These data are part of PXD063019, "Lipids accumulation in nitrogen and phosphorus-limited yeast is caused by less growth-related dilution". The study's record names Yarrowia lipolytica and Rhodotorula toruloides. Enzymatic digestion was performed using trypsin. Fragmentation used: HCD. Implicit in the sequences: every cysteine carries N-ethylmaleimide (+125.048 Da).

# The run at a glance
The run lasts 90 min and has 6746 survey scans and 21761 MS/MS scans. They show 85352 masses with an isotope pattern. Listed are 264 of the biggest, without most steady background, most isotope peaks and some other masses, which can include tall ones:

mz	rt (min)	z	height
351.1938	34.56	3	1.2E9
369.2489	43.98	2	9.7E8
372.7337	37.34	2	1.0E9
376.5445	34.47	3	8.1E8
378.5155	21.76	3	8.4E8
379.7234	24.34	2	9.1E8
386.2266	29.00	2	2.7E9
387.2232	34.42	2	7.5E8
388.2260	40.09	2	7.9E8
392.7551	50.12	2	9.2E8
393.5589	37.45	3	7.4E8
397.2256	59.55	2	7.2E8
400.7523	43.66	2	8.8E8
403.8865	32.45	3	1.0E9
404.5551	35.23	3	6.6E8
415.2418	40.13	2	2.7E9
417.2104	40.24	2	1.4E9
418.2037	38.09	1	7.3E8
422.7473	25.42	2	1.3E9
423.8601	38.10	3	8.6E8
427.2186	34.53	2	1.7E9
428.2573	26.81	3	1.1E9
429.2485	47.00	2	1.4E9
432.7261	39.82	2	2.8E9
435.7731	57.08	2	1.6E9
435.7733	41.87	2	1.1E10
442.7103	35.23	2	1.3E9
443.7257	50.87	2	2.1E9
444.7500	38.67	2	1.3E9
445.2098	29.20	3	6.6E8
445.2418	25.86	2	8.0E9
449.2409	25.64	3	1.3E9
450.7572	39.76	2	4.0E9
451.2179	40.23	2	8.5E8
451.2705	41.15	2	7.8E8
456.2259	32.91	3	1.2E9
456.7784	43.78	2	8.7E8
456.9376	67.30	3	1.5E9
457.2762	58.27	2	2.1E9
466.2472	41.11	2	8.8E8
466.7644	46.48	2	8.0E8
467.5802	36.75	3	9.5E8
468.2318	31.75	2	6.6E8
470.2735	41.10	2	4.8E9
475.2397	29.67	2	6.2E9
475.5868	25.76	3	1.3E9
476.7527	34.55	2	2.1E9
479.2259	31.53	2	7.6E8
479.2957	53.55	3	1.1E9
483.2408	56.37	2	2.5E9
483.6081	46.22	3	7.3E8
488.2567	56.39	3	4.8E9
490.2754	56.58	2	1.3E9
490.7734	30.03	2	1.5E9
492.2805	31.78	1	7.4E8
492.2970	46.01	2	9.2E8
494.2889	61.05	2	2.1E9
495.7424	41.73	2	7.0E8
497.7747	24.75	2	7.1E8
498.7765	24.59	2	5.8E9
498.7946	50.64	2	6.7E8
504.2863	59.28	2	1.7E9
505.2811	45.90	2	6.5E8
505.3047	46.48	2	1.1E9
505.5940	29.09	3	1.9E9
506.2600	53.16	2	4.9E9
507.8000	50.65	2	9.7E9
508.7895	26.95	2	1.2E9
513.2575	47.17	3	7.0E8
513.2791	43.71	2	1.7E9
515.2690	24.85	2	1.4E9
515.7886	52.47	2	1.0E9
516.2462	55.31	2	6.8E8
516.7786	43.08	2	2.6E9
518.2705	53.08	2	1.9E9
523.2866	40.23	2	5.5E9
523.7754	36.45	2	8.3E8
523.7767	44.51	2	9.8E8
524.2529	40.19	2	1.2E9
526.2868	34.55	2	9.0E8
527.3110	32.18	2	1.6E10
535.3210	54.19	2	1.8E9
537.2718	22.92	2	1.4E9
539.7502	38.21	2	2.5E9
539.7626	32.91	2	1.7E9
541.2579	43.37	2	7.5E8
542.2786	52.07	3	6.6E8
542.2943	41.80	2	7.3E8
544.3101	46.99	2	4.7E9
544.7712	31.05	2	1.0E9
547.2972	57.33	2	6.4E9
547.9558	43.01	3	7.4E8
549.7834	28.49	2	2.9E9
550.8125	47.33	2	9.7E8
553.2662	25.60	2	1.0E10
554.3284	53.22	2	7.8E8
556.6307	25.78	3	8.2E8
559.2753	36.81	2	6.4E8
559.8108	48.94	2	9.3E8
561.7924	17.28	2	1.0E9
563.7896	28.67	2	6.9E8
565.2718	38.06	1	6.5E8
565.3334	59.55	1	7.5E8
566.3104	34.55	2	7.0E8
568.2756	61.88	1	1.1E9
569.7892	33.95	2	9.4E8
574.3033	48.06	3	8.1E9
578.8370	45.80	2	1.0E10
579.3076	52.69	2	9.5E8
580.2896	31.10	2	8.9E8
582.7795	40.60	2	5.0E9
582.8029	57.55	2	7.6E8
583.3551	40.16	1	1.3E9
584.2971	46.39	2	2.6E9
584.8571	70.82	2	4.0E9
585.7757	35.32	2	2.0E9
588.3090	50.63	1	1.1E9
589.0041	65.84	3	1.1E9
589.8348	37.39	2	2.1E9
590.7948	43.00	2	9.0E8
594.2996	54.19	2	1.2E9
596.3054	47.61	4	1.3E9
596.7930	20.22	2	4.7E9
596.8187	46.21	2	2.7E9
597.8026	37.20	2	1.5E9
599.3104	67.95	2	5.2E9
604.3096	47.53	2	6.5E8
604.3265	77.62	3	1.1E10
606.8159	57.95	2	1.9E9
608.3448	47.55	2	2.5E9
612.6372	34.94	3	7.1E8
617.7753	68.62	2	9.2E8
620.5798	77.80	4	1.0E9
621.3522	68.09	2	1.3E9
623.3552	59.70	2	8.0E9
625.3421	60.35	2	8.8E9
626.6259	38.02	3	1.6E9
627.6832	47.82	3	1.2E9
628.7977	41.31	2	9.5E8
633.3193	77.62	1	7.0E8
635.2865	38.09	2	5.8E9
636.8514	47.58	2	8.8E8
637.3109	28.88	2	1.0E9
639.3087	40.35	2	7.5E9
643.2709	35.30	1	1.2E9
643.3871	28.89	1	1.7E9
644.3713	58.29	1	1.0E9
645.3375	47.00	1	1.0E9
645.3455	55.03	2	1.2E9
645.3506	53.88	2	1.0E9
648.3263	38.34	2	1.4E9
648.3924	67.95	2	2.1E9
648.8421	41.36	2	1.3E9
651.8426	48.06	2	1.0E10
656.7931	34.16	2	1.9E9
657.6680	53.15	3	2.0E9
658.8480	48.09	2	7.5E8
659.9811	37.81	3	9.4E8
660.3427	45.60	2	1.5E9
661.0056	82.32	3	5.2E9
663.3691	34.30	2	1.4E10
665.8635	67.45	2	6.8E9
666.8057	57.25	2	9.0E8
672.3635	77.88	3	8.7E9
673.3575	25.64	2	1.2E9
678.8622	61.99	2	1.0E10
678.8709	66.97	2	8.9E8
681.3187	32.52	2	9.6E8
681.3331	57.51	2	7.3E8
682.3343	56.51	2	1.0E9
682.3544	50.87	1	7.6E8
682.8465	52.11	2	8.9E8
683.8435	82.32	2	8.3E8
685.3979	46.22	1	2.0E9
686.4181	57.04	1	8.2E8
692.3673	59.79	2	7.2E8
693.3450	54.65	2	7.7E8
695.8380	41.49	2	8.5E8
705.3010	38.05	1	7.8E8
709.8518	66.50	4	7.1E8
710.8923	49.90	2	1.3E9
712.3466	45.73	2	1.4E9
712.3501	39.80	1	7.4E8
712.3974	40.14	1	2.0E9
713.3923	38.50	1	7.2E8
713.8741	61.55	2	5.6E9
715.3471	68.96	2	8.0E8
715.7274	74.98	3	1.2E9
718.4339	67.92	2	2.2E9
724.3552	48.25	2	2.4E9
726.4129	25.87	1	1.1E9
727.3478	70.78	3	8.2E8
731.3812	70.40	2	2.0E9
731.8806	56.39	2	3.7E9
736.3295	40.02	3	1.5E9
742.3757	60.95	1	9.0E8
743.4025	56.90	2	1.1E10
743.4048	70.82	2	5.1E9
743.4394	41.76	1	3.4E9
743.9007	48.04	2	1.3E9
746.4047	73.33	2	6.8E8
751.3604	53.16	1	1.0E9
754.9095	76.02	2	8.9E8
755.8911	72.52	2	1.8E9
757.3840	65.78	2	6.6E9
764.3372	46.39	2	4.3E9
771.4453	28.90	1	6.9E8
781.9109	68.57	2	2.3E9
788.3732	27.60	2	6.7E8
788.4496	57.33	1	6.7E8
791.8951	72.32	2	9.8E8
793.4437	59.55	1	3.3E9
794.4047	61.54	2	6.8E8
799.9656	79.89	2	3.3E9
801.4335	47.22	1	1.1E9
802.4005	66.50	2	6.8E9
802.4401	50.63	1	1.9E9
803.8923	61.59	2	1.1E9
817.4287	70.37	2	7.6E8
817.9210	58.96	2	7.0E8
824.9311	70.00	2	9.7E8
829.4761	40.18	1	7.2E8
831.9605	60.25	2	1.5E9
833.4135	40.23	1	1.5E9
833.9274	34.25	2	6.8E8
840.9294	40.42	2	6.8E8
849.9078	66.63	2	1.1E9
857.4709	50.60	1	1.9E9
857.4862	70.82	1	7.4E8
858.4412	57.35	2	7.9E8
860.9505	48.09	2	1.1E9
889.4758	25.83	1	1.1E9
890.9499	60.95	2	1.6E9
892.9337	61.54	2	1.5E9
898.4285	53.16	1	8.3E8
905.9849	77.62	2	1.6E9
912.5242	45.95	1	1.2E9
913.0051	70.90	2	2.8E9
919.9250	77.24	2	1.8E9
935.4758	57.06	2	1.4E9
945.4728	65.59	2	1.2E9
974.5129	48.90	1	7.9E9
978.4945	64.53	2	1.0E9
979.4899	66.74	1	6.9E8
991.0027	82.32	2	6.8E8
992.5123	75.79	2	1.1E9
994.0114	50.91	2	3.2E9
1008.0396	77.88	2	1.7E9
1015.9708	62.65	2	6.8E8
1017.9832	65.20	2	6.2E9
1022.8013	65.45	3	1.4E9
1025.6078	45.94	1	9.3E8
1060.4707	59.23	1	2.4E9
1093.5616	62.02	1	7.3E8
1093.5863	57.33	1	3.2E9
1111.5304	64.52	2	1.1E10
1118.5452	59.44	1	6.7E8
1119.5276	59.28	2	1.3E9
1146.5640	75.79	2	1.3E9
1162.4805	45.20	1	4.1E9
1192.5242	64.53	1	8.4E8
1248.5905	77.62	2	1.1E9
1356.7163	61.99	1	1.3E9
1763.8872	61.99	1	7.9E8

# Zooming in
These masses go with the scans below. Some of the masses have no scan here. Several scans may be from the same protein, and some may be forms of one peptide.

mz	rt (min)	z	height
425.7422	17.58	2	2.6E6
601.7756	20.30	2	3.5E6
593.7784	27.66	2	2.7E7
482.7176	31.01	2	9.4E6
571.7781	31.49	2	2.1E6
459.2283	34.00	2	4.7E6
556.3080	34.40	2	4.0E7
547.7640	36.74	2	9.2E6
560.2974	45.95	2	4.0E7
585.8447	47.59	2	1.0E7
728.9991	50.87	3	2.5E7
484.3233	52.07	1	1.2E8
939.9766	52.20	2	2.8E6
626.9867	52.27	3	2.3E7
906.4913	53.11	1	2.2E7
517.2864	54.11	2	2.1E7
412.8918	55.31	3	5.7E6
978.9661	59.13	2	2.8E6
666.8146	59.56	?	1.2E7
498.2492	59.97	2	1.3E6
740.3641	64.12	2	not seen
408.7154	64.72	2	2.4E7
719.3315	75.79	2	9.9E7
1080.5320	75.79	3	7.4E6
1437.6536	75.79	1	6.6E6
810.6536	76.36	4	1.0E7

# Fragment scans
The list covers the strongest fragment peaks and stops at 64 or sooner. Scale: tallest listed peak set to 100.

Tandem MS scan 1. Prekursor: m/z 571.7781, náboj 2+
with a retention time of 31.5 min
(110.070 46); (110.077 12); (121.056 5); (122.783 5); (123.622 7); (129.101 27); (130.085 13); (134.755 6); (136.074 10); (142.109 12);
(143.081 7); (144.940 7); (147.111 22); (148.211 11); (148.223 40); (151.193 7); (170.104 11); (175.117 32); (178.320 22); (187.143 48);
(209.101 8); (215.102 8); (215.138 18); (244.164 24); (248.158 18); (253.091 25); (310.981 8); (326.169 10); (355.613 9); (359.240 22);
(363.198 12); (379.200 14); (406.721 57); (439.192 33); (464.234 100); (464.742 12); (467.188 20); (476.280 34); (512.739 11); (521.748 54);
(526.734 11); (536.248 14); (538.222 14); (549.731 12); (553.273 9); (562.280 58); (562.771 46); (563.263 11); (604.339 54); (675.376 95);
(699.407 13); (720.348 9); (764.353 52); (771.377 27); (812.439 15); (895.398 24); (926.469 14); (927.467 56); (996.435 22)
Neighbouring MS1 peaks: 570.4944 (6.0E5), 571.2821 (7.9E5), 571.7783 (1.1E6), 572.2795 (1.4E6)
Rank 1: TRYDIDMTK
Confidence in the match: highly likely
What each peak is: b6 764.353 | parent-H2O++ 562.771 | b7-H2O++ 439.192 | y1-H2O 129.101 | b7 895.398 | b8 996.435 | y1 147.111 | y2 248.158 | b4 536.248 | y3 379.200 | y1-NH3 130.085 | y8-NH3++ 512.739 | parent-NH3++ 563.263 | immonium Y 136.074

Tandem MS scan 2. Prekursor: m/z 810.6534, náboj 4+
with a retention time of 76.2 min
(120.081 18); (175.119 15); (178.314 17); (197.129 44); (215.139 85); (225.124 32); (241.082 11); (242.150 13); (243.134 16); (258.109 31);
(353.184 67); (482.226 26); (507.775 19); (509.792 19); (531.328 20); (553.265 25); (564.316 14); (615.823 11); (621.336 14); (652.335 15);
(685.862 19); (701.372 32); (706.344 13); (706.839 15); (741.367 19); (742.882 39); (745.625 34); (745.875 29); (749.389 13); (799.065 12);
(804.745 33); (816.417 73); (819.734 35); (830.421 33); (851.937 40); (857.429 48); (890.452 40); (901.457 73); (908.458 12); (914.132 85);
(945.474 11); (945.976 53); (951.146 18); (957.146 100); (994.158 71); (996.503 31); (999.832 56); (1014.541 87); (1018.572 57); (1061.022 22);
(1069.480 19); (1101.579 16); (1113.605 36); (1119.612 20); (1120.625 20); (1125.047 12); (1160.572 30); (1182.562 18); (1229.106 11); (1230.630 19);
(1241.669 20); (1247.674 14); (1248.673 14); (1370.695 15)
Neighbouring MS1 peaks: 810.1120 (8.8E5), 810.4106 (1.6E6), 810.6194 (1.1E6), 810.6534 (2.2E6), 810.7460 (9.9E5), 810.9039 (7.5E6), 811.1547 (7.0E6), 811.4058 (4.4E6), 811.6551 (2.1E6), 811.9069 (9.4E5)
Rank 1: ELQEAVLHAQETSTAFNEQVLAEHEIFR
Confidence in the match: almost certain
What each peak is: y25+++ 957.146 | y8 1014.541 | y24+++ 914.132 | a2 215.139 | y13++ 816.417 | y7 901.457 | b3-H2O 353.184 | y26+++ 999.832 | y16++ 945.976 | y22+++ 857.429 | y23+++ 890.452 | y14++ 851.937 | y12++ 742.882 | y9 1113.605 | y21+++ 819.734 | y6 830.421 | b2-H2O 225.124 | y5 701.372 | y17++ 996.503 | QE internal 258.109 | y20++ 1160.572 | b4-H2O 482.226 | b5-H2O 553.265 | y18++ 1061.022 | y10 1241.669 | y8++ 507.775 | y11++ 685.862 | immonium F 120.081 | b2 243.134 | b10-H2O 1101.579 | y1 175.119 | b6-H2O 652.335 | y4 564.316 | y10++ 621.336 | LQ internal 242.150 | y19++ 1125.047 | y21++ 1229.106

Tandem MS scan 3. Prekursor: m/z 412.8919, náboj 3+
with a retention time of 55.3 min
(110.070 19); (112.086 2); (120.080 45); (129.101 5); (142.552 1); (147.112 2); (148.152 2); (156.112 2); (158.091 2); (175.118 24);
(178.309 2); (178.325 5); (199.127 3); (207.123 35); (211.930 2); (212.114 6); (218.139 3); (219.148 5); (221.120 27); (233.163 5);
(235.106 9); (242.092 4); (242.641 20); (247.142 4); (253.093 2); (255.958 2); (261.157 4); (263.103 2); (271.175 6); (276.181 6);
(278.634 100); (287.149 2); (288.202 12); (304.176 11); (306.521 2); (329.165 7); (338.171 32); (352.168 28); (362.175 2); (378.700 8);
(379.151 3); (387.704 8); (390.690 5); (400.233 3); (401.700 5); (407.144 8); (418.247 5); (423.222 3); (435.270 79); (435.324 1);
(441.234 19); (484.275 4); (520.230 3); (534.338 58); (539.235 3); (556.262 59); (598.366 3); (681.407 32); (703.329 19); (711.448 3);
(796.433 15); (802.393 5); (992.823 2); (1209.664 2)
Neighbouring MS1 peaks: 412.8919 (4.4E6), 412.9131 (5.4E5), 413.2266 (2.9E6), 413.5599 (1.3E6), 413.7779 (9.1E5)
Rank 1: RFHDFVFLR
Confidence in the match: almost certain
What each peak is: b4++ 278.634 | y3 435.270 | b4 556.262 | y4 534.338 | immonium F 120.080 | y5 681.407 | b5++ 352.168 | b3++ 221.120 | y1 175.118 | b5 703.329 | immonium H 110.070 | b3 441.234 | y6 796.433 | y2 288.202 | b2 304.176 | DF-CO internal 235.106 | y2-NH3 271.175 | a2 276.181 | b3-H2O++ 212.114 | b6++ 401.700 | FV-CO internal 219.148 | FL-CO internal 233.163 | y3-NH3 418.247 | b6 802.393 | FL internal 261.157 | FV internal 247.142 | y3++ 218.139 | b3-H2O 423.222 | b4-NH3 539.235 | DF internal 263.103 | HD internal 253.093 | y1-NH3 158.091 | b2-NH3 287.149 | immonium R-NH3 112.086

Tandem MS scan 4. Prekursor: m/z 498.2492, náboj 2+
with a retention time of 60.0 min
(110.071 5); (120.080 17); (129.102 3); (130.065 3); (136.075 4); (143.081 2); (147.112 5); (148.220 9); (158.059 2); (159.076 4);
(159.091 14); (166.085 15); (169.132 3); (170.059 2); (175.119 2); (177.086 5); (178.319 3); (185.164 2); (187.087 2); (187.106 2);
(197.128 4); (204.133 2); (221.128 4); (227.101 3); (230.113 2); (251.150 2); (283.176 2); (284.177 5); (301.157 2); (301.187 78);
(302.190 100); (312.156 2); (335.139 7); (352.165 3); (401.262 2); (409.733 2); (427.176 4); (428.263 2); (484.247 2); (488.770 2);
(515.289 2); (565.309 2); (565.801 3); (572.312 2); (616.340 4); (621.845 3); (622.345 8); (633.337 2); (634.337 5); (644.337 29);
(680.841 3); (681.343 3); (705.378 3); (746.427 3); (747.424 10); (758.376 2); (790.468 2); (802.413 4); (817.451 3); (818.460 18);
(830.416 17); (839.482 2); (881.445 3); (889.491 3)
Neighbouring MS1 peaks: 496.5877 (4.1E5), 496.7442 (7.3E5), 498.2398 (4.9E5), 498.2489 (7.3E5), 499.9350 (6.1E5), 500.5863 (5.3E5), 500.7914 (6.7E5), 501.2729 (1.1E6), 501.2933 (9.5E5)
Rank 1: unidentified

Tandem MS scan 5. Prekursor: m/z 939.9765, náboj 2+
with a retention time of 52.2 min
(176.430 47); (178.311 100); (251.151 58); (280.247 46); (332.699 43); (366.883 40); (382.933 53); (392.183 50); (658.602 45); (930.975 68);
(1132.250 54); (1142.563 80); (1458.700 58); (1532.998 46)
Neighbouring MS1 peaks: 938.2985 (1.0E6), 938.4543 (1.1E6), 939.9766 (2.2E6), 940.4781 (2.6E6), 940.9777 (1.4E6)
Rank 1: HLGIGATSPGEGPVAAMASR
Confidence in the match: about even
What each peak is: y12 1142.563 | parent-H2O++ 930.975 | y16 1458.700 | b2 251.151

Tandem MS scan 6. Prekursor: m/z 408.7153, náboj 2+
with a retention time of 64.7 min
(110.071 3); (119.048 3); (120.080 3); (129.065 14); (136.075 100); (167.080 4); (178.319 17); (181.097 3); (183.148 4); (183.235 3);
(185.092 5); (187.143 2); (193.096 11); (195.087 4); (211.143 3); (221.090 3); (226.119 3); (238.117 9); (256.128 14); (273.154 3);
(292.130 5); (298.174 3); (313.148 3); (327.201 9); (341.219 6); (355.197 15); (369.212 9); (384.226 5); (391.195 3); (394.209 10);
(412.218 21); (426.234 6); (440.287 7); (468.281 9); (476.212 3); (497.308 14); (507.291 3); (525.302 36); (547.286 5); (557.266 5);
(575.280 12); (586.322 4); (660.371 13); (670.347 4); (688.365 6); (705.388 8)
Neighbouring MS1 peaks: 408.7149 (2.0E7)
Rank 1: QYSPPPK
Confidence in the match: more likely than not
What each peak is: immonium Y 136.075 | y5 525.302 | y3 341.219 | y6 688.365 | b2 292.130 | y6-H2O 670.347 | y5-H2O 507.291 | b4 476.212

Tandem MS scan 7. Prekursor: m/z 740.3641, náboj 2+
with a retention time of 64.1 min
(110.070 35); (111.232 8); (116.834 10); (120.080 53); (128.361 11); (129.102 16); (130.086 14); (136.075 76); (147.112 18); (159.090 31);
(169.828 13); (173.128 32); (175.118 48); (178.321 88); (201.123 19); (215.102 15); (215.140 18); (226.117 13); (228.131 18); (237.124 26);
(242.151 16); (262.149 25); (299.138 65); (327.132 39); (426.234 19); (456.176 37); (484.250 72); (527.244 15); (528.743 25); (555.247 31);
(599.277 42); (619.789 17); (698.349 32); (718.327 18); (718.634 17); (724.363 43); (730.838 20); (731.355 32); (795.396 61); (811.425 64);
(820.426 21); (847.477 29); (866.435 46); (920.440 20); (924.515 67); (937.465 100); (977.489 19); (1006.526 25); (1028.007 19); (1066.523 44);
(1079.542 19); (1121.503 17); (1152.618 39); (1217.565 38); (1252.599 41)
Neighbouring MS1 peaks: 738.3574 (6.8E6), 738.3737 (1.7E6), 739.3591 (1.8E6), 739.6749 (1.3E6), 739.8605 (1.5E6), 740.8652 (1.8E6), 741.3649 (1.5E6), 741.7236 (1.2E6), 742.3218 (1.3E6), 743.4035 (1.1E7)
Rank 1: LNWEAAAGYTIDR
Confidence in the match: almost certain
What each peak is: y9 937.465 | immonium Y 136.075 | y7 795.396 | y1 175.118 | y8 866.435 | y10 1066.523 | y6 724.363 | y11 1252.599 | parent-H2O++ 731.355 | immonium W 159.090 | y9-NH3 920.440 | b2 228.131

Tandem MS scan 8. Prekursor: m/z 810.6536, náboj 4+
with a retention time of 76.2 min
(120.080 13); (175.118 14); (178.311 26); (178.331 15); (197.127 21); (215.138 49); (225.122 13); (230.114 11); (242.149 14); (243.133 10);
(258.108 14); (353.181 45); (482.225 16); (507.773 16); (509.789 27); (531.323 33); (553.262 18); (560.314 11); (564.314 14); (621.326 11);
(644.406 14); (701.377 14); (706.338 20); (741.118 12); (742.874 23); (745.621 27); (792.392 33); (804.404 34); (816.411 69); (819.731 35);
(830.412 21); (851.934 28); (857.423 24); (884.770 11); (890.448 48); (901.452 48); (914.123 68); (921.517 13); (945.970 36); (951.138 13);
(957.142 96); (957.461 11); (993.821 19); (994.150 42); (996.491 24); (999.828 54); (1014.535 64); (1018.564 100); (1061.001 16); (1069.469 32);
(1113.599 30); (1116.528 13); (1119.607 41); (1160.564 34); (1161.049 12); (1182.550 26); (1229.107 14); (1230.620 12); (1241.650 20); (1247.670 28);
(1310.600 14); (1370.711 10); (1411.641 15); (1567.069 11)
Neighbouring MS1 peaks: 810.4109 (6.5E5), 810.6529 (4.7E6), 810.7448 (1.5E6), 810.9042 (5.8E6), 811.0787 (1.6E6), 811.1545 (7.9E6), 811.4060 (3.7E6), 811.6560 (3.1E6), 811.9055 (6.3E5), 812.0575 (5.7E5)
The same precursor as scan 2 and at about the same time. Recurring here: that scan's y20++, y21++, y21+++, y22+++, y23+++, y24+++, y25+++ and y26+++.
Rank 1: ELQEAVLHAQETSTAFNEQVLAEHEIFR
Confidence in the match: almost certain
What each peak is: y25+++ 957.142 | y13++ 816.411 | y24+++ 914.123 | y8 1014.535 | y26+++ 999.828 | a2 215.138 | y7 901.452 | y23+++ 890.448 | b3-H2O 353.181 | y16++ 945.970 | y21+++ 819.731 | y20++ 1160.564 | y9 1113.599 | y14++ 851.934 | y17++ 996.491 | y22+++ 857.423 | y12++ 742.874 | y6 830.412 | y10 1241.650 | b5-H2O 553.262 | b4-H2O 482.225 | y8++ 507.773 | y18++ 1061.001 | LQ internal 242.149 | y5 701.377 | y1 175.118 | y4 564.314 | QE internal 258.108 | y21++ 1229.107 | b2-H2O 225.122 | y19-NH3++ 1116.528 | immonium F 120.080 | b11-H2O 1230.620 | y10++ 621.326 | QE-CO internal 230.114 | y11 1370.711 | b2 243.133

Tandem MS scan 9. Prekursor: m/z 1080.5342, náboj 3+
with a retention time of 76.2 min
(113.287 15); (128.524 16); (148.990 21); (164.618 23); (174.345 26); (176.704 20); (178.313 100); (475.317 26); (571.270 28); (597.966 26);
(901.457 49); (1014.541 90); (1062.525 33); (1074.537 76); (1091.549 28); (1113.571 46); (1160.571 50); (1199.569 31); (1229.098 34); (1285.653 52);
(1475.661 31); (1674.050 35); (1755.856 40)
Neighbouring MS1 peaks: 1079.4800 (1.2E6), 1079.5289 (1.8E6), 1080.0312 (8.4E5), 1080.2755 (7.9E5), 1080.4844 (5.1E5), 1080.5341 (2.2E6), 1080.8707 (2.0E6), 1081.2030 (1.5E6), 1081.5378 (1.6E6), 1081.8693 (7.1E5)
The same neutral mass as scan 2, at another charge and at about the same time. Recurring here: scan 2's y7, y8, y20++ and y21++.
Rank 1: ELQEAVLHAQETSTAFNEQVLAEHEIFR
Confidence in the match: highly likely
What each peak is: y8 1014.541 | parent-H2O+++ 1074.537 | y22++ 1285.653 | y20++ 1160.571 | y7 901.457 | b16 1755.856 | y21++ 1229.098 | b5 571.270

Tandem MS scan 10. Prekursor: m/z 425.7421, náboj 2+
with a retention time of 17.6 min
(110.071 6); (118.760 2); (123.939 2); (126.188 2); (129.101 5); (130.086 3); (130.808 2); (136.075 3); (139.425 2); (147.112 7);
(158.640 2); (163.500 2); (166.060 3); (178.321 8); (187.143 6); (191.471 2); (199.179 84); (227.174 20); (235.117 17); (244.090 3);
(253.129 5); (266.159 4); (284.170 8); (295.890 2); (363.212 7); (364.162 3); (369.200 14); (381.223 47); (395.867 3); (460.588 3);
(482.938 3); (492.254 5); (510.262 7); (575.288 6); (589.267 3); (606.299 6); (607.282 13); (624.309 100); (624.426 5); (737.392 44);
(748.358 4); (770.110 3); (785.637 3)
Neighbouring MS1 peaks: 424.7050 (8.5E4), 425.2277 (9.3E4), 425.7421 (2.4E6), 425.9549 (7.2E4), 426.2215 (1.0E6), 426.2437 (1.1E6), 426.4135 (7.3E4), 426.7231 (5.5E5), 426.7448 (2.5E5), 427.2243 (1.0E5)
Rank 1: LLNEPHK
Confidence in the match: almost certain
What each peak is: y5 624.309 | a2 199.179 | y3 381.223 | y6 737.392 | b2 227.174 | PH internal 235.117 | y6++ 369.200 | y5-NH3 607.282 | y2 284.170 | y4 510.262 | y3-H2O 363.212 | y1 147.112 | y5-H2O 606.299 | immonium H 110.071 | y4-H2O 492.254 | y1-H2O 129.101 | y2-H2O 266.159 | NE internal 244.090 | y1-NH3 130.086 | EPH internal 364.162

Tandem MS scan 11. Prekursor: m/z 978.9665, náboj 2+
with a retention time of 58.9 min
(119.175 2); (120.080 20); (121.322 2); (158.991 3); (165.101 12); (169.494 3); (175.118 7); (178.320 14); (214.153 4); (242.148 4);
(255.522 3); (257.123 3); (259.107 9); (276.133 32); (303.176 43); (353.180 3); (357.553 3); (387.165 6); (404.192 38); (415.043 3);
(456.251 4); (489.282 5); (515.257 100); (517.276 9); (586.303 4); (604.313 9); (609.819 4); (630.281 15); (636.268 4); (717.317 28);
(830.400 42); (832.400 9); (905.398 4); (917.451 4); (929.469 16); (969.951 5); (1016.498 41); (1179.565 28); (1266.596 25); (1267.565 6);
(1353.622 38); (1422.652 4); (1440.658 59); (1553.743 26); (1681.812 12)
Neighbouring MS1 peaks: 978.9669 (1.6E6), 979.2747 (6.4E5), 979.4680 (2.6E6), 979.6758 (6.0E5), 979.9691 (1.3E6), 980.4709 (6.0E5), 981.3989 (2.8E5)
Rank 1: FQQLSSSYSVLSDPDQR
Confidence in the match: almost certain
What each peak is: y4 515.257 | y13 1440.658 | y2 303.176 | y7 830.400 | y9 1016.498 | b3 404.192 | y12 1353.622 | b2 276.133 | y10 1179.565 | y6 717.317 | y14 1553.743 | y11 1266.596 | immonium F 120.080 | y8 929.469 | y5 630.281 | y15 1681.812 | b4 517.276 | b5 604.313 | b2-NH3 259.107 | y15-H2O++ 832.400 | y1 175.118 | b3-NH3 387.165 | a4 489.282 | y13-H2O 1422.652 | QL internal 242.148 | b5-H2O 586.303 | QL-CO internal 214.153 | QQ internal 257.123

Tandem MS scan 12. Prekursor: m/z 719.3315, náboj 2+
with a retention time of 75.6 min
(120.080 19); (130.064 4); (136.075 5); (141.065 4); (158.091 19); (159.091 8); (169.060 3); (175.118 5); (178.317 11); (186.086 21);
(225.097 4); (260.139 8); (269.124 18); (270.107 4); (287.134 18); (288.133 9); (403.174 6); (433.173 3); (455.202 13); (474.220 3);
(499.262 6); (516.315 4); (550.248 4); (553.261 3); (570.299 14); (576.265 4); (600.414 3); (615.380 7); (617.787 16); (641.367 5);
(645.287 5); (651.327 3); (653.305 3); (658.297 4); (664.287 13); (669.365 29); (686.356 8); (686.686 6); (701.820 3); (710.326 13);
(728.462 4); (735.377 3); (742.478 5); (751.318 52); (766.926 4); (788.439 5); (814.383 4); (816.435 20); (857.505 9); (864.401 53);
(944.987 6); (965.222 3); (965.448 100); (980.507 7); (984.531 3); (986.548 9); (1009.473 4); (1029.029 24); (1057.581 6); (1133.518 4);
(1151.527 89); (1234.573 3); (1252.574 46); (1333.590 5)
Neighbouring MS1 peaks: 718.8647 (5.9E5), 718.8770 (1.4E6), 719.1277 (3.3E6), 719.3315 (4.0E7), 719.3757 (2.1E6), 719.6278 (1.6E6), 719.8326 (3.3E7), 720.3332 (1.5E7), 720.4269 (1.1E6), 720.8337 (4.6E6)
Rank 1: NATWTLSNFCR
Confidence in the match: almost certain
What each peak is: y7 965.448 | y8 1151.527 | y6 864.401 | y5 751.318 | y9 1252.574 | b2 186.086 | a2 158.091 | immonium F 120.080 | b3 287.134 | b3-H2O 269.124 | y9-H2O++ 617.787 | parent-H2O++ 710.326 | y4 664.287 | b4-H2O 455.202 | TW internal 288.133 | immonium W 159.091 | TW-CO internal 260.139 | y2 403.174 | y1 175.118 | b3-NH3 270.107 | y3 550.248 | y8-H2O 1133.518 | y8++ 576.265 | y9-H2O 1234.573 | y10-H2O++ 653.305 | y7-H2O++ 474.220 | b2-NH3 169.060
Further peaks fit a co-eluting peptide: RINDAVFPACQGGPHNNTIAAVAVALK (4+), giving b4 499.262 | b5 570.299 | b6 669.365 | y8 742.478 | b7 816.435

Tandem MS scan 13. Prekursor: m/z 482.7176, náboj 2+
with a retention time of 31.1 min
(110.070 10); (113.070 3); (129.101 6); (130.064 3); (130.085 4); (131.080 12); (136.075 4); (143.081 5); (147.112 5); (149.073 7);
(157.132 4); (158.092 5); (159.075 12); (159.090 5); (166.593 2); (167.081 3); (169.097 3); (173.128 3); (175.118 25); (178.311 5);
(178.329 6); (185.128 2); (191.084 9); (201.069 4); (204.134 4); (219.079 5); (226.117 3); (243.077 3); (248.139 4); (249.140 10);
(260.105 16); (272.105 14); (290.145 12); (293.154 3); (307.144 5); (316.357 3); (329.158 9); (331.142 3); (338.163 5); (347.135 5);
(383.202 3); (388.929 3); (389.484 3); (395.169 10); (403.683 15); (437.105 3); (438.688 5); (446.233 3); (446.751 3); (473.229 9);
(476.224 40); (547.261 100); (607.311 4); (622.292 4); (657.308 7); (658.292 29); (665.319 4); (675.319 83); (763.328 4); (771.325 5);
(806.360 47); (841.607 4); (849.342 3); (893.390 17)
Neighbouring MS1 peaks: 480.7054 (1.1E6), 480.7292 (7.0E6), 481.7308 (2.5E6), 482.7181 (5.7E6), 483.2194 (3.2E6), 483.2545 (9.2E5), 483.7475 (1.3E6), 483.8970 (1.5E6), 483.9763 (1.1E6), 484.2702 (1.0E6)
Rank 1: ASMQAWDR
Confidence in the match: almost certain
What each peak is: y4 547.261 | y5 675.319 | y6 806.360 | y3 476.224 | y5-NH3 658.292 | y1 175.118 | y7 893.390 | MQ internal 260.105 | y6++ 403.683 | b3-H2O 272.105 | b2 159.075 | y2 290.145 | a2 131.080 | y6-NH3++ 395.169 | SM-CO internal 191.084 | y5-H2O++ 329.158 | y5-H2O 657.308 | y5++ 338.163 | SM internal 219.079 | y1-NH3 158.092 | immonium W 159.090 | SMQ internal 347.135 | y7-NH3++ 438.688 | SM-H2O internal 201.069 | MQA internal 331.142

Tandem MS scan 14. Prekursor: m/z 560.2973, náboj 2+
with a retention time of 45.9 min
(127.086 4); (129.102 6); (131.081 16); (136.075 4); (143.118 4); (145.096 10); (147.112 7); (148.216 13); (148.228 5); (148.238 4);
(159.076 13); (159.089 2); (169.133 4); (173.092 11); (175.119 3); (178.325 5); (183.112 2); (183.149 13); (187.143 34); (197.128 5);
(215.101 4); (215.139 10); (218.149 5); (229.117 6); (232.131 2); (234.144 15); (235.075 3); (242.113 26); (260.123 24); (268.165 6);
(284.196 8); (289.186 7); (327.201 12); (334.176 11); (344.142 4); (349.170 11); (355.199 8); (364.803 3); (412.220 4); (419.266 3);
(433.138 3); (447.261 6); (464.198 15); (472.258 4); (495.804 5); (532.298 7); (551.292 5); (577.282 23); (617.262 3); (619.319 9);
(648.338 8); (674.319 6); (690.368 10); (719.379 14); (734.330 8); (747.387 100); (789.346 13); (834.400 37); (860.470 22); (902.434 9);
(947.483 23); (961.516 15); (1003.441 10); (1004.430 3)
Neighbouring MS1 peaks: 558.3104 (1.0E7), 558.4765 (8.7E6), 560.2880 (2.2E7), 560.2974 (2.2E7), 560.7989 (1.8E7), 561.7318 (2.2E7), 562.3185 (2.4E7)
Rank 1: SATIGIIDDSK
Confidence in the match: almost certain
What each peak is: y7 747.387 | TI-CO internal 187.143 | b3-H2O 242.113 | b3 260.123 | y5 577.282 | y8 860.470 | a2 131.081 | y2 234.144 | y4 464.198 | y9 961.516 | b2 159.076 | AT internal 173.092 | y3 349.170 | TI internal 215.139 | AT-CO internal 145.096 | y6 690.368 | IGI internal 284.196 | b4-H2O 355.199 | y1 147.112 | ID internal 229.117 | y1-H2O 129.102 | TI-H2O internal 197.128 | parent-H2O++ 551.292 | y9-H2O++ 472.258 | b5-H2O 412.220 | IDD internal 344.142 | a3 232.131

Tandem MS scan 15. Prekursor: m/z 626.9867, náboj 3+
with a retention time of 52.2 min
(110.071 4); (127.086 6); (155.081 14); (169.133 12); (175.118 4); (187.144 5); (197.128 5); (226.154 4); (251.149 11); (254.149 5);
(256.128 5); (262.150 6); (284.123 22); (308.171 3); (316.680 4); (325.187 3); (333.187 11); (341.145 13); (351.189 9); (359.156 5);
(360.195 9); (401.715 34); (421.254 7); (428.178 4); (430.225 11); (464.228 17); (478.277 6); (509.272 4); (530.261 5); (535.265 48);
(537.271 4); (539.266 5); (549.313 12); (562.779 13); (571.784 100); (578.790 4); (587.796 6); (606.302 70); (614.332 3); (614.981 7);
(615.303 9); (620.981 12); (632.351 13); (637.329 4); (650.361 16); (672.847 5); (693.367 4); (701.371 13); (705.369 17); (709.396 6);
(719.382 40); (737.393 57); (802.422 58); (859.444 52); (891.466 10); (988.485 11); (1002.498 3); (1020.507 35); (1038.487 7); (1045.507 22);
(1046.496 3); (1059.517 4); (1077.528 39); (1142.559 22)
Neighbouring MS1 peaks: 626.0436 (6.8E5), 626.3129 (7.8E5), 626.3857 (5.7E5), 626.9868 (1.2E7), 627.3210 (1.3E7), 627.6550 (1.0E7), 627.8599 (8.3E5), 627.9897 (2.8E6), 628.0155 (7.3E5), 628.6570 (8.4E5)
Rank 1: HLGIGATSPGEGPVAAMASR
Confidence in the match: almost certain
What each peak is: y12++ 571.784 | y6 606.302 | y8 802.422 | b8 737.393 | y9 859.444 | y5 535.265 | b8-H2O 719.382 | b12 1077.528 | b11 1020.507 | y8++ 401.715 | y11 1045.507 | PGE internal 284.123 | y12 1142.559 | y4 464.228 | y7 705.369 | b7 650.361 | PG internal 155.081 | b7-H2O 632.351 | PGEG internal 341.145 | y12-H2O++ 562.779 | parent-H2O+++ 620.981 | b6 549.313 | PV-CO internal 169.133 | y10 988.485 | y9++ 430.225 | b2 251.149 | y3 333.187 | b10 891.466 | y13++ 615.303 | b8-H2O++ 360.195 | b4 421.254 | b13++ 587.796 | b5 478.277 | y2 262.150 | a8 709.396 | PG-CO internal 127.086 | b15++ 672.847 | PV internal 197.128 | b12-H2O++ 530.261 | b12++ 539.266 | GPV internal 254.149 | immonium H 110.071 | b7-H2O++ 316.680 | b14++ 637.329 | y1 175.118 | b13-H2O++ 578.790 | b12-H2O 1059.517 | b3 308.171 | GPVA internal 325.187 | b11-H2O 1002.498

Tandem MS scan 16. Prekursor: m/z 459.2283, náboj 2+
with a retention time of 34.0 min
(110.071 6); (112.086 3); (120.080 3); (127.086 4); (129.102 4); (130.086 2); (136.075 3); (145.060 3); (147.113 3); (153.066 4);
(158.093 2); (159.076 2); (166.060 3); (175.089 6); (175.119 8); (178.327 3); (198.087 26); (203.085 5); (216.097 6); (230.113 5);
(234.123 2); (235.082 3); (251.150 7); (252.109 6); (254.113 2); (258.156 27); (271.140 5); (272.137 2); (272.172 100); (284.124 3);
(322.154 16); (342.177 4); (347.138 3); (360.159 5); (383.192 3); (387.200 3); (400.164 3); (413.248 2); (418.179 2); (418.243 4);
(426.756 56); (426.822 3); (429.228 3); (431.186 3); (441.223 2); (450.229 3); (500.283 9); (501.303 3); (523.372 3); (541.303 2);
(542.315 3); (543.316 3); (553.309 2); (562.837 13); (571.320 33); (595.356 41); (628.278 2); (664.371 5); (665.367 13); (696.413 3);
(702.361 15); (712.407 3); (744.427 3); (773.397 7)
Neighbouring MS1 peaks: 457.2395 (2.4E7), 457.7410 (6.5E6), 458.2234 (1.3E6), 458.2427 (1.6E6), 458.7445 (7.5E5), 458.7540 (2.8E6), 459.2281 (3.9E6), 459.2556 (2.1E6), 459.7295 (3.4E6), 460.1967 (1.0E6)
Rank 1: GSAMALDPR
Confidence in the match: almost certain
What each peak is: y2 272.172 | y5 571.320 | b3-H2O 198.087 | y6 702.361 | y4 500.283 | y1 175.119 | y7 773.397 | AM-CO internal 175.089 | b3 216.097 | AM internal 203.085 | b5-H2O 400.164 | b4 347.138 | b2 145.060 | immonium R-NH3 112.086 | y3 387.200 | b5 418.179 | y1-NH3 158.093 | SA internal 159.076 | b7-H2O 628.278 | y5-H2O 553.309

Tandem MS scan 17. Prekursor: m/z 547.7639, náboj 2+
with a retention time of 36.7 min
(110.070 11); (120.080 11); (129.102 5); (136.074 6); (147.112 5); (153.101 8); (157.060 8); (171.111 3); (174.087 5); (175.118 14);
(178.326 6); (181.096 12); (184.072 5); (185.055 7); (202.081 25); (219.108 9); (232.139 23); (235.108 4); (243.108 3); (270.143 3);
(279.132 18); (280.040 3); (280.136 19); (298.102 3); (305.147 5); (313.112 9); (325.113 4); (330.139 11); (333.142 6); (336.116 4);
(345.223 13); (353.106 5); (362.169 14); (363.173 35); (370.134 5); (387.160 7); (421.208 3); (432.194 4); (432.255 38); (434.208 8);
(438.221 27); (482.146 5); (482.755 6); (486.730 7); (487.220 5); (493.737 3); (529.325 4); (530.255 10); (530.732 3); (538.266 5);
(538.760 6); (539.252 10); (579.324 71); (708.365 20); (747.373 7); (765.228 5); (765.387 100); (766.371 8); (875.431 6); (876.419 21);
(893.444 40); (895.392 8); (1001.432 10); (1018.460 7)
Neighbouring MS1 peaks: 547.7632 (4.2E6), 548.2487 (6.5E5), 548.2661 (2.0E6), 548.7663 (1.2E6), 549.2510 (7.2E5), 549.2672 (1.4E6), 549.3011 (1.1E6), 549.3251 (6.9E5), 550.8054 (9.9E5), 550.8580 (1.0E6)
Rank 1: SNQGEFSLGR
Confidence in the match: almost certain
What each peak is: y7 765.387 | y5 579.324 | y8 893.444 | y4 432.255 | y8-H2O++ 438.221 | b2 202.081 | y2 232.139 | y8-NH3 876.419 | y6 708.365 | y1 175.118 | y3 345.223 | b3 330.139 | immonium F 120.080 | parent-NH3++ 539.252 | b3-NH3 313.112 | b2-NH3 185.055 | y7-H2O 747.373 | b4 387.160 | parent-H2O++ 538.760 | y8-H2O 875.431 | b4-NH3 370.134 | a2 174.087 | b2-H2O 184.072 | FS internal 235.108 | LG internal 171.111 | NQ internal 243.108

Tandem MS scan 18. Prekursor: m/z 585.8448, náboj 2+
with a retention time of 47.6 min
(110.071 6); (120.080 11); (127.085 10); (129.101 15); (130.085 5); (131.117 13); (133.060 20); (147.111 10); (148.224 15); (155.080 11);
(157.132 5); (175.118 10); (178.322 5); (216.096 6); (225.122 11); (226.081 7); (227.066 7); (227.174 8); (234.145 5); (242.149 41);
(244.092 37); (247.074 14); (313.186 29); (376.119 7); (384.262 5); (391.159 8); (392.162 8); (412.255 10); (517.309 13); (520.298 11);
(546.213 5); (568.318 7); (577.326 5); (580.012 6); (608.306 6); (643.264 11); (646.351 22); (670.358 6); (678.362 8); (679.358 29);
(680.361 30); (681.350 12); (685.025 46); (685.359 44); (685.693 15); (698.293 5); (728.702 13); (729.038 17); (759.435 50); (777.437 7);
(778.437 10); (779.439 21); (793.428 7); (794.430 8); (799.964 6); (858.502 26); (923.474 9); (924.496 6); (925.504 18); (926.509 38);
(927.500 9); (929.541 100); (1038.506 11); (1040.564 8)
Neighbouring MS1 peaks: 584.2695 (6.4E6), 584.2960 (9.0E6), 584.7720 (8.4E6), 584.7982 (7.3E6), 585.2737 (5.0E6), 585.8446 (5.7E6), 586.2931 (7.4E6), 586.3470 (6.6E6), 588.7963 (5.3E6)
Rank 1: IQAVIESGVVR
Confidence in the match: almost certain
What each peak is: y9 929.541 | y7 759.435 | b2 242.149 | b3 313.186 | y8 858.502 | y6 646.351 | y5 517.309 | b2-NH3 225.122 | y10-H2O++ 520.298 | y1 175.118 | b4 412.255 | y10-NH3 1040.564 | a4 384.262 | parent-NH3++ 577.326
Further peaks fit a co-eluting peptide: DQFVTTELSK (2+), giving y1 147.111 | y2 234.145 | b2 244.092 | b3 391.159 | y6 678.362 | y7 777.437 | y8 924.496

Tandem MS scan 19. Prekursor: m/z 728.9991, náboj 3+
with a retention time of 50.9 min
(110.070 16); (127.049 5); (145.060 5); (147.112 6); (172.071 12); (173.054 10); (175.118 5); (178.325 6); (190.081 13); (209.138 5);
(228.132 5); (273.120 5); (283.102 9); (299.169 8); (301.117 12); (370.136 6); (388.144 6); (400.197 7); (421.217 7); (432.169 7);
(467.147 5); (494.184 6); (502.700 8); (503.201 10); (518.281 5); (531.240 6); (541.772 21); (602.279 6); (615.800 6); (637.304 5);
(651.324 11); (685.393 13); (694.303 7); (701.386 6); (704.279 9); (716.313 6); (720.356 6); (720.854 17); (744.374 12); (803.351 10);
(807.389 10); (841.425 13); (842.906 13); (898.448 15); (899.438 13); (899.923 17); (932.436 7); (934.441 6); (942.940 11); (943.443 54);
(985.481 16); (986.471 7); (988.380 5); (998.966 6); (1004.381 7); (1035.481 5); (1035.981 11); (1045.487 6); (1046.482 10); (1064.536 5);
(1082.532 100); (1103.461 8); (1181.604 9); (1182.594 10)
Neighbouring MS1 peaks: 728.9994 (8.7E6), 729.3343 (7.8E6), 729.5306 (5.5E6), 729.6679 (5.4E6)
Rank 1: N[Deamidated]GQSNAMYHVPSGPPEEIEK
Confidence in the match: highly likely
Other candidates: NGQ[Deamidated]SNAMYHVPSGPPEEIEK - less likely
The peaks do not settle the modification site.
What each peak is, taking the likeliest candidate: y10 1082.532 | y10++ 541.772 | immonium H 110.070 | y9 985.481 | y8 898.448 | y7 841.425 | y16++ 899.438 | b3 301.117 | y6 744.374 | y17++ 942.940 | y12-NH3++ 651.324 | y19++ isotope 1035.981 | b9++ isotope 503.201 | b2 173.054 | b3-H2O 283.102 | y11 1181.604 | b10 1103.461 | b9++ 502.700 | YHV internal 400.197 | b9 1004.381 | MYH internal 432.169 | y7++ 421.217 | b4-H2O 370.136 | y17-NH3++ 934.441 | b9-NH3++ 494.184 | b4 388.144 | MYHV internal 531.240 | y1 147.112 | y4 518.281 | y10-H2O 1064.536 | a2 145.060 | a3 273.120 | y19++ 1035.481

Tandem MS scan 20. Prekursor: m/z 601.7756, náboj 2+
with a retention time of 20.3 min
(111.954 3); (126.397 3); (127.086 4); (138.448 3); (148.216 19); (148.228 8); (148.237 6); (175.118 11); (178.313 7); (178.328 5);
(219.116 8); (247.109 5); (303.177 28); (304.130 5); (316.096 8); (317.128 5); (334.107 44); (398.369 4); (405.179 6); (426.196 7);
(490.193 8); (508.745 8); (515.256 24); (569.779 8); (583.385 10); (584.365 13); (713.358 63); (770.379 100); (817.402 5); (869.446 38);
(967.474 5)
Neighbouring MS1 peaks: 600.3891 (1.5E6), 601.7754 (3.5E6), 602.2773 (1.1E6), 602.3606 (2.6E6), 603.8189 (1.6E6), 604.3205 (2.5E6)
Rank 1: GEM[Oxidation]VGPTPDQR
Confidence in the match: almost certain
What each peak is: y7 770.379 | y6 713.358 | b3 334.107 | y8 869.446 | y2 303.177 | y4 515.256 | y1 175.118 | b5 490.193 | b3-H2O 316.096 | parent-CH4SO++ 569.779 | M[Oxidation]V-CO internal 219.116 | y9++ 508.745 | b5-CH4SO 426.196 | M[Oxidation]VG internal 304.130 | M[Oxidation]V internal 247.109

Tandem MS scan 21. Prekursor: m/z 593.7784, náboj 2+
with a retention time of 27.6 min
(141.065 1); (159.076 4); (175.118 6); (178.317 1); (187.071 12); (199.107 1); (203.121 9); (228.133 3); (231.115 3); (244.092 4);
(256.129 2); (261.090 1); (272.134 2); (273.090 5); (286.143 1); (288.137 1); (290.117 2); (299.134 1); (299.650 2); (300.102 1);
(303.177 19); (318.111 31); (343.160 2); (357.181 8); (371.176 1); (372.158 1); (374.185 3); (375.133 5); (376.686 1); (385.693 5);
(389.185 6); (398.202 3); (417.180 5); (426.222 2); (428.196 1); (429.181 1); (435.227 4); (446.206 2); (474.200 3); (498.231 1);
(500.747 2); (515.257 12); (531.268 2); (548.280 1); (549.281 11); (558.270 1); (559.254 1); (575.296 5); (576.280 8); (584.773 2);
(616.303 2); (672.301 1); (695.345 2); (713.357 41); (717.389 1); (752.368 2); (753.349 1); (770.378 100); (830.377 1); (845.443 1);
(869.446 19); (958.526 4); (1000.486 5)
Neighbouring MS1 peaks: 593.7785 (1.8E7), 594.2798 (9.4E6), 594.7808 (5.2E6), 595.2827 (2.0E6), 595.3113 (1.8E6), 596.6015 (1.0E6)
Relative to scan 20, the neutral mass is about 15.99 Da lighter. Shared peaks include scan 20's y1, y2, y4, y6, y7 and y8. Shifted by that mass, divided by the ion's charge: that scan's b3 to 318.111, b5 to 474.200, y9++ to 500.747.
Rank 1: GEMVGPTPDQR
Confidence in the match: almost certain
What each peak is: y7 770.378 | y6 713.357 | b3 318.111 | y8 869.446 | y2 303.177 | y4 515.257 | b2 187.071 | MV-CO internal 203.121 | y6++ 357.181 | a4 389.185 | y1 175.118 | y9 1000.486 | b4 417.180 | y7++ 385.693 | a2 159.076 | DQ internal 244.092 | y8++ 435.227 | b5 474.200 | MV internal 231.115 | y5-H2O++ 299.650 | a3 290.117 | y5 616.303 | y7-H2O 752.368 | y9++ 500.747 | parent-H2O++ 584.773 | a5 446.206 | y8-H2O++ 426.222 | y6-H2O 695.345 | GPT internal 256.129 | y7-H2O++ 376.686 | y7-NH3 753.349 | PT internal 199.107 | MVG internal 288.137 | EM internal 261.090 | y4-NH3 498.231 | b3-H2O 300.102 | b7 672.301

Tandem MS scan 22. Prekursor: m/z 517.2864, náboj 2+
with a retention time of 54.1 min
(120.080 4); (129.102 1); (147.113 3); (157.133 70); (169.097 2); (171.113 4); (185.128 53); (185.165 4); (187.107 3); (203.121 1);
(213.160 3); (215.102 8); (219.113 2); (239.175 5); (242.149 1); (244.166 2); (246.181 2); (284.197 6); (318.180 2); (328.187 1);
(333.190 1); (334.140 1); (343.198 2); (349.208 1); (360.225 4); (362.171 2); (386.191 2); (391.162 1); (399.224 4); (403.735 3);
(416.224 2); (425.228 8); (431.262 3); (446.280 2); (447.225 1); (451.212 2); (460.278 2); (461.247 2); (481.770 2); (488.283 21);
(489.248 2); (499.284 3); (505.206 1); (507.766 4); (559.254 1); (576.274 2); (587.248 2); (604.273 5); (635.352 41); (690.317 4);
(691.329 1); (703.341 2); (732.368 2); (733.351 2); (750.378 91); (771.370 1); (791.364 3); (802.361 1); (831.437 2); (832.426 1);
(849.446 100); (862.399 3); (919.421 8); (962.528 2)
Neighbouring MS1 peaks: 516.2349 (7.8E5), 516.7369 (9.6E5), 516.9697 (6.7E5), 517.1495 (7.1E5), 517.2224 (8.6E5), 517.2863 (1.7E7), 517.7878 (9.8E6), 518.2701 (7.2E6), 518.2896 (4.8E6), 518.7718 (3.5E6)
Rank 1: ALVDFGANVK
Confidence in the match: almost certain
What each peak is: y8 849.446 | y7 750.378 | a2 157.133 | b2 185.128 | y6 635.352 | y5 488.283 | VD internal 215.102 | y8++ 425.228 | b3 284.197 | b4 399.224 | immonium F 120.080 | LV-CO internal 185.165 | y3 360.225 | VD-CO internal 187.107 | y4 431.262 | y1 147.113 | LV internal 213.160 | y6++ 318.180 | y8-H2O 831.437 | y9++ 481.770 | y3-NH3 343.198 | y7-H2O 732.368 | y9 962.528 | y7-NH3 733.351 | y2 246.181 | VDF internal 362.171 | y8-H2O++ 416.224 | LVD internal 328.187 | y1-H2O 129.102 | y8-NH3 832.426 | b8-NH3 771.370 | DFGA internal 391.162

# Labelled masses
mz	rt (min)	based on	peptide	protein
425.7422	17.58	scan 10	LLNEPHK	Importin subunit alpha (A0A0K3CCF3)
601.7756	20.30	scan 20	GEM[Oxidation]VGPTPDQR	Mitochondrial protein Pet127-domain containing protein (A0A0K3CIE5)
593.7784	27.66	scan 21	GEMVGPTPDQR	Mitochondrial protein Pet127-domain containing protein (A0A0K3CIE5)
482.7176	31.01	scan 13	ASMQAWDR	Sorting nexin-4 (A0A0K3C777)
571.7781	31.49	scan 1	TRYDIDMTK	DNA repair protein RAD14 (A0A511KFV5)
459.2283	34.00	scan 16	GSAMALDPR	DNA repair protein RAD14 (A0A511KFV5)
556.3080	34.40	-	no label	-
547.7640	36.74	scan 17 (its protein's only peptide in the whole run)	SNQGEFSLGR	BY PROTMAP: gi|342321531|gb|EGU13464.1| ATP-dependent RNA helicase DBP8 [Rhodotorula glutinis ATCC 204091] (A0A0K3CFT9) (rests on one peptide)
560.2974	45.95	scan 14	SATIGIIDDSK	a variant or close relative of RNA binding protein Jsn1 (A0A511KH11)
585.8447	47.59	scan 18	IQAVIESGVVR	Importin subunit alpha (A0A0K3CCF3)
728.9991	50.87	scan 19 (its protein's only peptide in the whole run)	N[Deamidated]GQSNAMYHVPSGPPEEIEK (site uncertain)	tRNA (guanine(26)-N(2))-dimethyltransferase (A0A0K3CQN6) (rests on one peptide)
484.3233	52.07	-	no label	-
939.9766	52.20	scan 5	HLGIGATSPGEGPVAAMASR (uncertain)	a variant or close relative of RNA binding protein Jsn1 (A0A511KH11), if the peptide is right
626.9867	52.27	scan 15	HLGIGATSPGEGPVAAMASR	a variant or close relative of RNA binding protein Jsn1 (A0A511KH11)
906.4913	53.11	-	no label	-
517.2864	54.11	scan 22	ALVDFGANVK	Sorting nexin-4 (A0A0K3C777)
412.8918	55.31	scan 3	RFHDFVFLR	Sorting nexin-4 (A0A0K3C777)
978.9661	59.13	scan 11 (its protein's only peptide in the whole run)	FQQLSSSYSVLSDPDQR	RHTO0S05e04104g1_1 (A0A061ASH1) (rests on one peptide)
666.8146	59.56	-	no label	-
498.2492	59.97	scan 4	no label	-
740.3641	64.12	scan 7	LNWEAAAGYTIDR	Mitochondrial protein Pet127-domain containing protein (A0A0K3CIE5)
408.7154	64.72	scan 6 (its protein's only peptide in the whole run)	QYSPPPK (uncertain)	RHTO0S03e07558g1_1 (A0A061AU80), if the peptide is right (rests on one peptide)
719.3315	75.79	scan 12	NATWTLSNFCR	Importin subunit alpha (A0A0K3CCF3)
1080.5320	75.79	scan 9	ELQEAVLHAQETSTAFNEQVLAEHEIFR	Sorting nexin-4 (A0A0K3C777)
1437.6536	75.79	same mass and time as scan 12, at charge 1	NATWTLSNFCR	Importin subunit alpha (A0A0K3CCF3)
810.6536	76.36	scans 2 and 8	ELQEAVLHAQETSTAFNEQVLAEHEIFR	Sorting nexin-4 (A0A0K3C777)

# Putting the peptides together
- Scans 1 and 16: 2 peptides of DNA repair protein RAD14 (Rt10032_c07g3259, A0A511KFV5). These scans cover residues 163-171 and 616-624 of its 799 residues.
- Scans 2, 3, 8, 9, 13 and 22: 4 peptides of Sorting nexin-4 (FGENESH: predicted gene_2.584, A0A0K3C777). These scans cover residues 130-138, 312-321, 419-446 and 470-477 of its 489 residues.
- Scans 7, 20 and 21: 2 peptides of Mitochondrial protein Pet127-domain containing protein (FGENESH: predicted gene_5.397, A0A0K3CIE5). These scans cover residues 137-147 and 678-690 of its 1017 residues.
- Scans 10, 12 and 18: 3 peptides of Importin subunit alpha (FGENESH: predicted gene_4.230, A0A0K3CCF3). These scans cover residues 205-211, 217-227 and 275-285 of its 530 residues.
- Scans 14 and 15: 2 peptides of RNA binding protein Jsn1 (Rt10032_c08g3678, A0A511KH11) or of its close relatives. Scan 5 may belong here too.